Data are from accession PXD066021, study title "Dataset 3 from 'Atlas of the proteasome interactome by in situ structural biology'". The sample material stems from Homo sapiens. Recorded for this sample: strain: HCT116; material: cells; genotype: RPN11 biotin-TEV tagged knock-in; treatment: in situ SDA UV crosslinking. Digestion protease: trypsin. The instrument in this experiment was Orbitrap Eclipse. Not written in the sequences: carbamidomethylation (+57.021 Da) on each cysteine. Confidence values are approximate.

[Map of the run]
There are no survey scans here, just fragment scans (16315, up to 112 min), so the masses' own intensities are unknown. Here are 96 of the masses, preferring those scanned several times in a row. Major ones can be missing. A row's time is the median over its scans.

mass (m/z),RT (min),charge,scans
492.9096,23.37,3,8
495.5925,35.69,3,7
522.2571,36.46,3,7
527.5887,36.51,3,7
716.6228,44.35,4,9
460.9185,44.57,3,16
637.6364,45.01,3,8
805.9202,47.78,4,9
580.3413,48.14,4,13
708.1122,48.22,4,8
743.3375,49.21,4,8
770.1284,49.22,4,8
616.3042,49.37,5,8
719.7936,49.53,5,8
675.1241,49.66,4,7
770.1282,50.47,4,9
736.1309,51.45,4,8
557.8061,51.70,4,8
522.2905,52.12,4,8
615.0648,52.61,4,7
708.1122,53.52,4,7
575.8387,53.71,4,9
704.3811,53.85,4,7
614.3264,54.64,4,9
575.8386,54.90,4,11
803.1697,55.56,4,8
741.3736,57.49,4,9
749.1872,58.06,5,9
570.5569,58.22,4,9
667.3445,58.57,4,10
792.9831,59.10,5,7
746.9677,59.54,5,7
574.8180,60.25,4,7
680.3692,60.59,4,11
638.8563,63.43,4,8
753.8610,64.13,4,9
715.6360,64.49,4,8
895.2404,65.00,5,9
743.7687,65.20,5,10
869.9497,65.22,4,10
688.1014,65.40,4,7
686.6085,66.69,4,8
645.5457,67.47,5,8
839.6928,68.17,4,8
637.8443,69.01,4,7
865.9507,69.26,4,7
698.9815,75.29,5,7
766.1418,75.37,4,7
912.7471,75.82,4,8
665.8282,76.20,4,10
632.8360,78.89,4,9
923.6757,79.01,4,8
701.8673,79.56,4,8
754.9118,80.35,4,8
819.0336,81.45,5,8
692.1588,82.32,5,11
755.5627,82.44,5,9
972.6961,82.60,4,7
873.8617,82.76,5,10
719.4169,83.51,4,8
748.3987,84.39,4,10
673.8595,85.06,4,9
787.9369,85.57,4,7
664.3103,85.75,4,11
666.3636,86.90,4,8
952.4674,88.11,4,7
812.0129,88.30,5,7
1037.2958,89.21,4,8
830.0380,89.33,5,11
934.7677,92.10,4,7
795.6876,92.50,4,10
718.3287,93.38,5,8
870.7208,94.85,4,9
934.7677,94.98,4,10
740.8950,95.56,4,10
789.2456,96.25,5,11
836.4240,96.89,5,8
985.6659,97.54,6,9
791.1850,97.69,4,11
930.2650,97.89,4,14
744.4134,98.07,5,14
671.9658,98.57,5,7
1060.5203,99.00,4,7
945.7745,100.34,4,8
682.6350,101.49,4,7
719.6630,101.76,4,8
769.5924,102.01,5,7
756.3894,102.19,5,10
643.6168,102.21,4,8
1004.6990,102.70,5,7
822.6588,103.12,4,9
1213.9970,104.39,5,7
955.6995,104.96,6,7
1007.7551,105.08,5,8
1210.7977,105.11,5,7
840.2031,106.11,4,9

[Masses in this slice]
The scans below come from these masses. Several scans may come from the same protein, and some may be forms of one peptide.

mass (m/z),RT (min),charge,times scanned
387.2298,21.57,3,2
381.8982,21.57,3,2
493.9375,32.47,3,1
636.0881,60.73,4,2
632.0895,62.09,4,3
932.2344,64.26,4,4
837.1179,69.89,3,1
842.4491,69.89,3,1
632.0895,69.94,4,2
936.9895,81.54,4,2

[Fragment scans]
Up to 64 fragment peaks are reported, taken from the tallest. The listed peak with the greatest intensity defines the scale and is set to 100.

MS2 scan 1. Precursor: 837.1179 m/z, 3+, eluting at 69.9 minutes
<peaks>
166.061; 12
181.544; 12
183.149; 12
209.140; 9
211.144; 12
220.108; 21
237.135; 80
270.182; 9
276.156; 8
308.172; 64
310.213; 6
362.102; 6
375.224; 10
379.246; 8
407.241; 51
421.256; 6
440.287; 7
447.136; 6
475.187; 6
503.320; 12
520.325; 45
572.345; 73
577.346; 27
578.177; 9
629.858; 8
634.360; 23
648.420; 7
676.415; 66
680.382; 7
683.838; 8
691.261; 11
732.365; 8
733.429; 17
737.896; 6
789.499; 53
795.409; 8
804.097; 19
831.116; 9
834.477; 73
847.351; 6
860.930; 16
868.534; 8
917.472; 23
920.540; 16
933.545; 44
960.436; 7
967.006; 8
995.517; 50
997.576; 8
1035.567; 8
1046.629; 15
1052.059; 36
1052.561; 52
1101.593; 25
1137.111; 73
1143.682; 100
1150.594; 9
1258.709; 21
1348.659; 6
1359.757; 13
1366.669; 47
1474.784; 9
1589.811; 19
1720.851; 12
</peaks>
Ranking: {"VHAVIGVLMDDTDPLVTVMKVEK": 0.99}
From: 26S proteasome regulatory subunit 4 (PSMC1, P62191)
Annotated peaks: 183.149 [int. PL-CO], 209.140 [a2], 211.144 [int. PL], 237.135 [b2], 270.182 [int. VIG], 276.156 [y2], 308.172 [b3], 310.213 [int. PLV], 362.102 [int. MDD], 375.224 [y3], 379.246 [a4], 407.241 [b4], 421.256 [int. HAVI], 447.136 [int. DDTD], 475.187 [int. LMDD], 503.320 [y4], 520.325 [b5], 572.345 [y10++], 577.346 [b6], 629.858 [y11++], 634.360 [y5], 648.420 [a7], 676.415 [b7], 680.382 [y12++], 683.838 [b13++], 732.365 [b14++], 733.429 [y6], 737.896 [y13++], 789.499 [b8], 795.409 [y14++], 804.097 [y22+++], 831.116 [prec-H2O+++], 834.477 [y7], 860.930 [y15++], 917.472 [y16++], 920.540 [b9], 933.545 [y8], 967.006 [y17++], 995.517 [y18++], 1035.567 [b10], 1046.629 [y9], 1052.059 [y19++], 1052.561 [y19++ isotope], 1101.593 [y20++], 1137.111 [y21++], 1143.682 [y10], 1150.594 [b11], 1258.709 [y11], 1348.659 [b13-H2O], 1359.757 [y12], 1366.669 [b13], 1474.784 [y13], 1589.811 [y14], 1720.851 [y15]

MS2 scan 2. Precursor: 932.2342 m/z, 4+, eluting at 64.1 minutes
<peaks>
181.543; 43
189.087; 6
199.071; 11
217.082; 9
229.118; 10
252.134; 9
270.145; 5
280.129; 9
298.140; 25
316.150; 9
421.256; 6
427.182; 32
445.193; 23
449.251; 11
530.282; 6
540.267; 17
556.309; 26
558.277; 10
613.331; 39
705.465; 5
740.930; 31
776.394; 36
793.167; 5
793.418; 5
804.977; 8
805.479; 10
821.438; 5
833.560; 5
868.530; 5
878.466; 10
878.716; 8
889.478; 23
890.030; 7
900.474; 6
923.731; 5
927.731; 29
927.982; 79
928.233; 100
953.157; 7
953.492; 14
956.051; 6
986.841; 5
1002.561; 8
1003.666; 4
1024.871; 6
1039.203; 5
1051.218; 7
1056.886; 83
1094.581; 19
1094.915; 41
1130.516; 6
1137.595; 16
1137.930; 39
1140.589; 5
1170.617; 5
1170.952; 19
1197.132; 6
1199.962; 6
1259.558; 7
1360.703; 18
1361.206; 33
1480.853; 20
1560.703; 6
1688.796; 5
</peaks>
Ranking: {"ESVELPLTHPEYYEEMGIKPPKGVILYGPPGTGK": 0.90}
From: 26S proteasome regulatory subunit 4 (PSMC1, P62191)
Annotated peaks: 189.087 [a2], 199.071 [b2-H2O], 217.082 [b2], 229.118 [int. VE], 252.134 [int. GPP], 270.145 [y6-NH3++], 298.140 [b3-H2O], 316.150 [b3], 427.182 [b4-H2O], 445.193 [b4], 449.251 [int. PLTH], 530.282 [a5], 540.267 [b5-H2O], 556.309 [y6], 558.277 [b5], 613.331 [y7], 740.930 [y15++], 776.394 [y8], 804.977 [y16++], 805.479 [y16++ isotope], 889.478 [y9], 890.030 [y18++], 927.731 [prec-H2O++++], 927.982 [prec-NH3++++], 928.233 [prec-NH3++++ isotope], 953.157 [y26+++], 953.492 [y26+++ isotope], 986.841 [y27+++], 1002.561 [y10], 1056.886 [y29+++], 1094.581 [y30+++], 1094.915 [y30+++ isotope], 1137.595 [y31+++], 1137.930 [y31+++ isotope], 1170.617 [y32+++], 1170.952 [y32+++ isotope], 1360.703 [y25++], 1361.206 [y25++ isotope], 1480.853 [y15]

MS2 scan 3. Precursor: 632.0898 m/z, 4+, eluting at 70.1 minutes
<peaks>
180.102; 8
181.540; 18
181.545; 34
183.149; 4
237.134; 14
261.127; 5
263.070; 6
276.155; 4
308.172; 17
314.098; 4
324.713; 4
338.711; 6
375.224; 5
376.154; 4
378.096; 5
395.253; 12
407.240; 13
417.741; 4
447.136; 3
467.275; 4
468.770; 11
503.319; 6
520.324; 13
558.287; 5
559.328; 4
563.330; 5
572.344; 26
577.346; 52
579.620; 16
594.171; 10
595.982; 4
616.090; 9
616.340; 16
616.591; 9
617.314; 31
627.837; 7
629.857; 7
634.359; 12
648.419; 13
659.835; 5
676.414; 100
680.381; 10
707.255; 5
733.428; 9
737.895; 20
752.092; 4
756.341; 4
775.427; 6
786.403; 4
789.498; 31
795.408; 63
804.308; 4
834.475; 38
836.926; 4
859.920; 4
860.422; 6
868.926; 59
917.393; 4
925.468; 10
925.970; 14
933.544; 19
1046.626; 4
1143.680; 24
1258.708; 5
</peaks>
Compared with scan 1, this peptide measures about 16.00 Da heavier. Recurring here: that scan's y9, y10, y10++, y11, y11++, y12++, y13++ and y14++. Moved by the same mass, divided by the ion's charge: that scan's y15++ to 868.926, y16++ to 925.468.
Ranking: {"VHAVIGVLM(ox)DDTDPLVTVMKVEK": 0.99}
From: 26S proteasome regulatory subunit 4 (PSMC1, P62191)
Annotated peaks: 237.134 [b2], 261.127 [int. LM(ox)], 263.070 [int. M(ox)D], 276.155 [y2], 308.172 [b3], 338.711 [b7++], 375.224 [y3], 376.154 [int. LM(ox)D], 378.096 [int. M(ox)DD], 395.253 [b8++], 407.240 [b4], 417.741 [y7++], 447.136 [int. DDTD], 467.275 [y8++], 468.770 [b9++], 503.319 [y4], 520.324 [b5], 572.344 [y10++], 577.346 [b6], 579.620 [y15+++], 616.090 [prec-CH4SO++++], 616.340 [prec-CH4SO++++ isotope], 616.591 [prec-CH4SO++++ 2nd isotope], 617.314 [y16+++], 627.837 [prec-NH3++++], 629.857 [y11++], 634.359 [y5], 648.419 [a7], 676.414 [b7], 680.381 [y12++], 733.428 [y6], 737.895 [y13++], 786.403 [y14-H2O++], 789.498 [b8], 795.408 [y14++], 834.475 [y7], 836.926 [y15-CH4SO++], 859.920 [y15-H2O++], 860.422 [y15-H2O++ isotope], 868.926 [y15++], 925.468 [y16++], 925.970 [y16++ isotope], 933.544 [y8], 1046.626 [y9], 1143.680 [y10], 1258.708 [y11]

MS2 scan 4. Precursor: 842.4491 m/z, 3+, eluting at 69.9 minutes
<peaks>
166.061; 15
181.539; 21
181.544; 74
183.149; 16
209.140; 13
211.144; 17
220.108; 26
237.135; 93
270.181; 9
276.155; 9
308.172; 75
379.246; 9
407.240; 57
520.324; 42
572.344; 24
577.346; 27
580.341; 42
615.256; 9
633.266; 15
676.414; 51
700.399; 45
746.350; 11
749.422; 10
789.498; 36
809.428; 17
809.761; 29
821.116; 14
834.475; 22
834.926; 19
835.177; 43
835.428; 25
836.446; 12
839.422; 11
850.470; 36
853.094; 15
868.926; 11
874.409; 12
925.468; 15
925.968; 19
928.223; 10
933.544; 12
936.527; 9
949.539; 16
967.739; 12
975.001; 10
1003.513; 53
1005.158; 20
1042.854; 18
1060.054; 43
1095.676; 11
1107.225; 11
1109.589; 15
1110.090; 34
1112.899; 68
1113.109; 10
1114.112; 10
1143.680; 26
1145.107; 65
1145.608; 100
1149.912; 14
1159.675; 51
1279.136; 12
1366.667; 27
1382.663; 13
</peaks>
The same neutral mass as scan 3, at another charge and at about the same time. A modification may sit on another residue here, which would move the fragments between the two sites. Shared peaks include scan 3's b4, b5, b6, b7, b8, y2, y15++ and y16++.
Ranking: {"VHAVIGVLMDDTDPLVTVM(ox)KVEK": 0.99}
From: 26S proteasome regulatory subunit 4 (PSMC1, P62191)
Annotated peaks: 183.149 [int. PL-CO], 209.140 [a2], 211.144 [int. PL], 237.135 [b2], 270.181 [int. VIG], 276.155 [y2], 308.172 [b3], 379.246 [a4], 407.240 [b4], 520.324 [b5], 577.346 [b6], 580.341 [y10++], 676.414 [b7], 749.422 [y6], 789.498 [b8], 809.428 [y22+++], 809.761 [y22+++ isotope], 821.116 [prec-CH4SO+++], 836.446 [prec-H2O+++], 850.470 [y7], 868.926 [y15++], 925.468 [y16++], 925.968 [y16++ isotope], 949.539 [y8], 975.001 [y17++], 1003.513 [y18++], 1060.054 [y19++], 1095.676 [y10-CH4SO], 1109.589 [y20++], 1110.090 [y20++ isotope], 1113.109 [y21-CH4SO++], 1145.107 [y21++], 1145.608 [y21++ isotope], 1159.675 [y10], 1366.667 [b13]

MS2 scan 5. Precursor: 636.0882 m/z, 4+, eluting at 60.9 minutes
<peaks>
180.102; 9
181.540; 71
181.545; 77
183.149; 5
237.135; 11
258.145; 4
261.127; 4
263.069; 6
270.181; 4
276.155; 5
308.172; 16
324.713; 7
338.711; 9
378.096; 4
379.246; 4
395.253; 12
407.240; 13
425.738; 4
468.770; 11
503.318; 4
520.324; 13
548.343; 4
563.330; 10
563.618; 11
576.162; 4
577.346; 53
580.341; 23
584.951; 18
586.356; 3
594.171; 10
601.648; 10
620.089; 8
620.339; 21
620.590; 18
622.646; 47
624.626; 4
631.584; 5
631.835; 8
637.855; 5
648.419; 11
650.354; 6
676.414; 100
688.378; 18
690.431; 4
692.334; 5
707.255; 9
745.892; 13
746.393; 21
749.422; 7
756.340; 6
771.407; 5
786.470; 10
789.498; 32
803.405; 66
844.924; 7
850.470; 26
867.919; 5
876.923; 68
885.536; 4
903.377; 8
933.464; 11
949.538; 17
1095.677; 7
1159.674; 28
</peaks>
Relative to scan 3, this peptide measures about 15.99 Da heavier. Shared peaks include scan 3's b6, b7, b7++, b8, b8++, b9++, y2 and y4. Shifted by that mass, divided by the ion's charge: that scan's y5 to 650.354, y6 to 749.422, y7 to 850.470, y7++ to 425.738, y8 to 949.538.
Ranking: {"VHAVIGVLM(ox)DDTDPLVTVM(ox)KVEK": 0.99}
From: 26S proteasome regulatory subunit 4 (PSMC1, P62191)
Annotated peaks: 237.135 [b2], 258.145 [y2-H2O], 261.127 [int. LM(ox)], 263.069 [int. M(ox)D], 270.181 [int. VIG], 276.155 [y2], 308.172 [b3], 338.711 [b7++], 378.096 [int. M(ox)DD], 379.246 [a4], 395.253 [b8++], 407.240 [b4], 425.738 [y7++], 468.770 [b9++], 503.318 [y4], 520.324 [b5], 548.343 [y10-CH4SO++], 577.346 [b6], 580.341 [y10++], 584.951 [y15+++], 586.356 [y5-CH4SO], 620.089 [prec-CH4SO++++], 620.339 [prec-CH4SO++++ isotope], 620.590 [prec-CH4SO++++ 2nd isotope], 622.646 [y16+++], 631.584 [prec-H2O++++], 631.835 [prec-NH3++++], 637.855 [y11++], 648.419 [a7], 650.354 [y5], 676.414 [b7], 688.378 [y12++], 745.892 [y13++], 746.393 [y13++ isotope], 749.422 [y6], 771.407 [y14-CH4SO++], 786.470 [y7-CH4SO], 789.498 [b8], 803.405 [y14++], 844.924 [y15-CH4SO++], 850.470 [y7], 867.919 [y15-H2O++], 876.923 [y15++], 885.536 [y8-CH4SO], 933.464 [y16++], 949.538 [y8], 1095.677 [y10-CH4SO], 1159.674 [y10]

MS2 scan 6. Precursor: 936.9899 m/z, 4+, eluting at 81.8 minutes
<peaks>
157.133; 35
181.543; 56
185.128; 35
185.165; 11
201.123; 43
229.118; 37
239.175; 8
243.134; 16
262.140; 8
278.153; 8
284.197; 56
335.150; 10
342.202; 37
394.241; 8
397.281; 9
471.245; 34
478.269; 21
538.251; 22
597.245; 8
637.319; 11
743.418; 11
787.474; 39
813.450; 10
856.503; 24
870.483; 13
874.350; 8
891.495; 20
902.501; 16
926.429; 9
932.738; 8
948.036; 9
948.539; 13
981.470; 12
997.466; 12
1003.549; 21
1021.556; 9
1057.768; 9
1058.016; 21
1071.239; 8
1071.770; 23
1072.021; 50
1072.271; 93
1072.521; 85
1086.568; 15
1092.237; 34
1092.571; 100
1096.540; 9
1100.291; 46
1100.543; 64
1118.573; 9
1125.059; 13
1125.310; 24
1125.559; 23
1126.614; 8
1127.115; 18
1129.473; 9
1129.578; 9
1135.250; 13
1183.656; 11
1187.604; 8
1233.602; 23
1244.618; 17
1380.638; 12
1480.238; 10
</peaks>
Ranking: {"DLLEPGCSVLLNHKVHAVIGVLM(ox)DDTDPLVTVMK": 0.90}
From: 26S proteasome regulatory subunit 4 (PSMC1, P62191)
Annotated peaks: 201.123 [a2], 229.118 [b2], 278.153 [y2], 284.197 [int. AVI], 342.202 [b3], 394.241 [y7++], 471.245 [b4], 478.269 [y4], 787.474 [y7], 902.501 [y8], 932.738 [prec-NH3++++], 1003.549 [y9], 1092.237 [y30+++], 1092.571 [y30+++ isotope], 1118.573 [y10], 1126.614 [b21++], 1127.115 [b21++ isotope], 1135.250 [y31+++], 1233.602 [y11], 1380.638 [y12]

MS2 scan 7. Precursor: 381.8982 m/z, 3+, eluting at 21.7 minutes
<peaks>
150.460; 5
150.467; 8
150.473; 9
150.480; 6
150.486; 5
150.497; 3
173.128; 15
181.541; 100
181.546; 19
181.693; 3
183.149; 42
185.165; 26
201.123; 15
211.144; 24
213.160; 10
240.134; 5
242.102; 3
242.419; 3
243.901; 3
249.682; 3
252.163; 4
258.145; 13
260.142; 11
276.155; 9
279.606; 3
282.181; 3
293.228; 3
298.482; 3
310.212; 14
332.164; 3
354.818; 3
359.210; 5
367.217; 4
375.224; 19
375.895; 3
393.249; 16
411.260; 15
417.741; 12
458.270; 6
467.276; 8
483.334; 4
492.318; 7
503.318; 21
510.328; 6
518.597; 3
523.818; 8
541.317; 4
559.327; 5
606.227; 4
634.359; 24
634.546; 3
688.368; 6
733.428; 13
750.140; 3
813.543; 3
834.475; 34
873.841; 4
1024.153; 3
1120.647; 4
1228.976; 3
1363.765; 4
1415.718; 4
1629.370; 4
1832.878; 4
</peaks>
Compared with scan 1, this peptide measures about 1365.66 Da lighter. The peaks in common include scan 1's y2, y3, y4, y5, y6 and y7.
Ranking: {"PLVTVMKVEK": 0.99}
From: 26S proteasome regulatory subunit 4 (PSMC1, P62191)
Annotated peaks: 173.128 [int. VT-CO], 183.149 [a2], 185.165 [int. LV-CO], 201.123 [int. VT], 211.144 [b2], 213.160 [int. LV], 252.163 [y4++], 258.145 [y2-H2O], 260.142 [int. MK], 276.155 [y2], 310.212 [b3], 332.164 [int. TVM], 359.210 [int. VMK], 367.217 [y6++], 375.224 [y3], 375.895 [prec-H2O+++], 393.249 [b4-H2O], 411.260 [b4], 417.741 [y7++], 458.270 [y8-H2O++], 467.276 [y8++], 492.318 [b5-H2O], 503.318 [y4], 510.328 [b5], 523.818 [y9++], 634.359 [y5], 733.428 [y6], 834.475 [y7]

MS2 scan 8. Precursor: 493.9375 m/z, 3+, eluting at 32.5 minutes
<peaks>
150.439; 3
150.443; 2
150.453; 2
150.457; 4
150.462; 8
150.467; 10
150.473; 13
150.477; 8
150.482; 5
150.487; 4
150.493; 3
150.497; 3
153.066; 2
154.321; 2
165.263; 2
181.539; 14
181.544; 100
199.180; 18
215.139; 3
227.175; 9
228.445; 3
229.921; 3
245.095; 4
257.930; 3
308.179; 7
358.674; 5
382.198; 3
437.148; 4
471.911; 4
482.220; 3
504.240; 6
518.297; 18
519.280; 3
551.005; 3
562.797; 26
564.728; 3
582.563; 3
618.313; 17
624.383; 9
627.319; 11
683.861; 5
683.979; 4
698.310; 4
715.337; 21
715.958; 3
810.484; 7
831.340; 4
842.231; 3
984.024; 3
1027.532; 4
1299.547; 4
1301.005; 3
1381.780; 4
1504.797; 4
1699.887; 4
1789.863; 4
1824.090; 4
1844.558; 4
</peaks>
Ranking: {"LLEPGCSVLLNHK": 0.99}
From: 26S proteasome regulatory subunit 4 (PSMC1, P62191)
Annotated peaks: 199.180 [a2], 227.175 [b2], 562.797 [y10++], 618.313 [y11-H2O++], 624.383 [y5], 627.319 [y11++], 683.861 [y12++], 810.484 [y7], 1027.532 [y9]

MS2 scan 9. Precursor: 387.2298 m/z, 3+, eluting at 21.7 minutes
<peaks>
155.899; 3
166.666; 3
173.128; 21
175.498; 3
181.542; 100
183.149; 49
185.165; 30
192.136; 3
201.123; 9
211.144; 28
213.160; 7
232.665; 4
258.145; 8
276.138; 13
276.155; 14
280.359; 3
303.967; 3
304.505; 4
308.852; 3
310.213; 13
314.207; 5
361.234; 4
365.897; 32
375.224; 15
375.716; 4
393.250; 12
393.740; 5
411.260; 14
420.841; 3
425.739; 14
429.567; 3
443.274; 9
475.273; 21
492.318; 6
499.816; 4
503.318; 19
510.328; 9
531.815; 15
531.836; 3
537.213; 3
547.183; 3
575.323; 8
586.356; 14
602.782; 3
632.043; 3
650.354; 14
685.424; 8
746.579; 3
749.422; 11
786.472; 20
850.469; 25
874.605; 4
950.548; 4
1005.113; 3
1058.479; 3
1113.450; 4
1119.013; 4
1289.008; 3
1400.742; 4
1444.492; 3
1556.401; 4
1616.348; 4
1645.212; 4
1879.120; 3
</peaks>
Against scan 7, this peptide measures about 15.99 Da heavier. Recurring here: scan 7's b2, b3, b4, b5, y2, y3 and y4. Shifted by that mass, divided by the ion's charge: that scan's y5 to 650.354, y6 to 749.422, y7 to 850.469, y7++ to 425.739, y8++ to 475.273.
Ranking: {"PLVTVM(ox)KVEK": 0.99}
From: 26S proteasome regulatory subunit 4 (PSMC1, P62191)
Annotated peaks: 173.128 [int. VT-CO], 183.149 [a2], 185.165 [int. LV-CO], 201.123 [int. VT], 211.144 [b2], 213.160 [int. LV], 258.145 [y2-H2O], 276.138 [int. M(ox)K], 276.155 [y2], 310.213 [b3], 314.207 [int. LVT], 365.897 [prec-CH4SO+++], 375.224 [y3], 393.250 [b4-H2O], 393.740 [y7-CH4SO++], 411.260 [b4], 425.739 [y7++], 443.274 [y8-CH4SO++], 475.273 [y8++], 492.318 [b5-H2O], 499.816 [y9-CH4SO++], 503.318 [y4], 510.328 [b5], 531.815 [y9++], 586.356 [y5-CH4SO], 650.354 [y5], 685.424 [y6-CH4SO], 749.422 [y6], 786.472 [y7-CH4SO], 850.469 [y7]

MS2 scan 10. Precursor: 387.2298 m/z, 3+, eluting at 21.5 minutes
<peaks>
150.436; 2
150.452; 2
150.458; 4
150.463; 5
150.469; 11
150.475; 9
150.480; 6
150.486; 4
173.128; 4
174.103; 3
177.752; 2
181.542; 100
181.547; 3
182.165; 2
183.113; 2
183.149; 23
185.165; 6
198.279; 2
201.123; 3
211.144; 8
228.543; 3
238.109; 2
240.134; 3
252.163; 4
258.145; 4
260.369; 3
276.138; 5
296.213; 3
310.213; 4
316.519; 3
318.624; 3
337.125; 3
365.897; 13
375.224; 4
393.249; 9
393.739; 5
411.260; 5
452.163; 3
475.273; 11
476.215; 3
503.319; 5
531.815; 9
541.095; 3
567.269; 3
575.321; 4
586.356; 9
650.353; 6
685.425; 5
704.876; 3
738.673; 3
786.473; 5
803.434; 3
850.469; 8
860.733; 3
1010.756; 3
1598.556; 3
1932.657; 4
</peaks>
Same precursor as scan 9 and at about the same time. Shared peaks include that scan's b3, b4, y3, y4, y5, y7, y8++ and y9++.
Ranking: {"PLVTVM(ox)KVEK": 0.99}
From: 26S proteasome regulatory subunit 4 (PSMC1, P62191)
Annotated peaks: 183.149 [a2], 211.144 [b2], 252.163 [y4++], 258.145 [y2-H2O], 310.213 [b3], 365.897 [prec-CH4SO+++], 375.224 [y3], 393.249 [b4-H2O], 411.260 [b4], 475.273 [y8++], 503.319 [y4], 531.815 [y9++], 586.356 [y5-CH4SO], 650.353 [y5], 685.425 [y6-CH4SO], 786.473 [y7-CH4SO], 850.469 [y7]

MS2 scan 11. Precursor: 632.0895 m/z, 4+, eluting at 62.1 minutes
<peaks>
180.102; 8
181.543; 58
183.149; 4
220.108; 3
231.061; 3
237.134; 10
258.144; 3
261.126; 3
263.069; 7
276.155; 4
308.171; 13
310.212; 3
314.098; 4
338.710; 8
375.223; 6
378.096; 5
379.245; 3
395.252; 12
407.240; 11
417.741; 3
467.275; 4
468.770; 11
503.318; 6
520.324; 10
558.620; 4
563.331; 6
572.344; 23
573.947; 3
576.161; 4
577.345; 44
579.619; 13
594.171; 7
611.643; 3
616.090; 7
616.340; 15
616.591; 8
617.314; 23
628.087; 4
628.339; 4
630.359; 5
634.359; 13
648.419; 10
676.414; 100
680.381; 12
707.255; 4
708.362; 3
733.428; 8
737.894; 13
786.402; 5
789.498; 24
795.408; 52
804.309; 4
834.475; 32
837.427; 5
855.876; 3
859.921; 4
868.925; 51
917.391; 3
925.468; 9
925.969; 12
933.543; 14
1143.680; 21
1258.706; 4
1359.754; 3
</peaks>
The same precursor as scan 3, but 8 min earlier. Recurring here: scan 3's y11, y12++, y13++, y14++, y15++, y15+++, y16++ and y16+++.
Ranking: {"VHAVIGVLM(ox)DDTDPLVTVMKVEK": 0.99}
From: 26S proteasome regulatory subunit 4 (PSMC1, P62191)
Annotated peaks: 231.061 [int. DD], 237.134 [b2], 258.144 [y2-H2O], 261.126 [int. LM(ox)], 263.069 [int. M(ox)D], 276.155 [y2], 308.171 [b3], 310.212 [int. PLV], 338.710 [b7++], 375.223 [y3], 378.096 [int. M(ox)DD], 379.245 [a4], 395.252 [b8++], 407.240 [b4], 417.741 [y7++], 467.275 [y8++], 468.770 [b9++], 503.318 [y4], 520.324 [b5], 572.344 [y10++], 577.345 [b6], 579.619 [y15+++], 616.090 [prec-CH4SO++++], 616.340 [prec-CH4SO++++ isotope], 616.591 [prec-CH4SO++++ 2nd isotope], 617.314 [y16+++], 634.359 [y5], 648.419 [a7], 676.414 [b7], 680.381 [y12++], 733.428 [y6], 737.894 [y13++], 786.402 [y14-H2O++], 789.498 [b8], 795.408 [y14++], 834.475 [y7], 837.427 [b16-H2O++], 859.921 [y15-H2O++], 868.925 [y15++], 925.468 [y16++], 925.969 [y16++ isotope], 933.543 [y8], 1143.680 [y10], 1258.706 [y11], 1359.754 [y12]

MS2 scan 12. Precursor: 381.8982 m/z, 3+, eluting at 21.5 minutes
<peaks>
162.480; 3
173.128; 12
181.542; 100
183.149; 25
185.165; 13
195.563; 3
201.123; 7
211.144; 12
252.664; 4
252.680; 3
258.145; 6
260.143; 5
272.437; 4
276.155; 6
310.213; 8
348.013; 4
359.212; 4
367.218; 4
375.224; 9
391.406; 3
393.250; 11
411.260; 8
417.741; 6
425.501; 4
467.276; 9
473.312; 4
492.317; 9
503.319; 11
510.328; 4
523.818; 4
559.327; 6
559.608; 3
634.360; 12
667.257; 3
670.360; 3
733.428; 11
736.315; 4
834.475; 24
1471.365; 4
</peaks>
Same precursor as scan 7 and at about the same time. Shared peaks include that scan's y4, y5, y6, y6++, y7, y7++, y8++ and y9++.
Ranking: {"PLVTVMKVEK": 0.99}
From: 26S proteasome regulatory subunit 4 (PSMC1, P62191)
Annotated peaks: 173.128 [int. VT-CO], 183.149 [a2], 201.123 [int. VT], 211.144 [b2], 258.145 [y2-H2O], 260.143 [int. MK], 276.155 [y2], 310.213 [b3], 359.212 [int. VMK], 367.218 [y6++], 375.224 [y3], 393.250 [b4-H2O], 411.260 [b4], 417.741 [y7++], 467.276 [y8++], 492.317 [b5-H2O], 503.319 [y4], 510.328 [b5], 523.818 [y9++], 634.360 [y5], 733.428 [y6], 834.475 [y7]

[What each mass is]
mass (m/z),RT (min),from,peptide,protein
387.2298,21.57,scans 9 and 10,PLVTVM(ox)KVEK,PSMC1
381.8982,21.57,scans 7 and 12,PLVTVMKVEK,PSMC1
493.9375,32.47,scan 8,LLEPGCSVLLNHK,PSMC1
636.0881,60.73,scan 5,VHAVIGVLM(ox)DDTDPLVTVM(ox)KVEK,PSMC1
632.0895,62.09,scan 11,VHAVIGVLM(ox)DDTDPLVTVMKVEK,PSMC1
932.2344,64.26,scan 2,ESVELPLTHPEYYEEMGIKPPKGVILYGPPGTGK,PSMC1
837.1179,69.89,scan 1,VHAVIGVLMDDTDPLVTVMKVEK,PSMC1
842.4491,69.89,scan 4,VHAVIGVLMDDTDPLVTVM(ox)KVEK,PSMC1
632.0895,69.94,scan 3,VHAVIGVLM(ox)DDTDPLVTVMKVEK,PSMC1
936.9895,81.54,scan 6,DLLEPGCSVLLNHKVHAVIGVLM(ox)DDTDPLVTVMK,PSMC1

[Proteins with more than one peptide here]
- Scans 1, 2, 3, 4, 5, 6, 7, 8, 9, 10, 11 and 12: 5 peptides of 26S proteasome regulatory subunit 4 (PSMC1, P62191). These scans cover residues 142-178 and 199-232 of its 440 residues.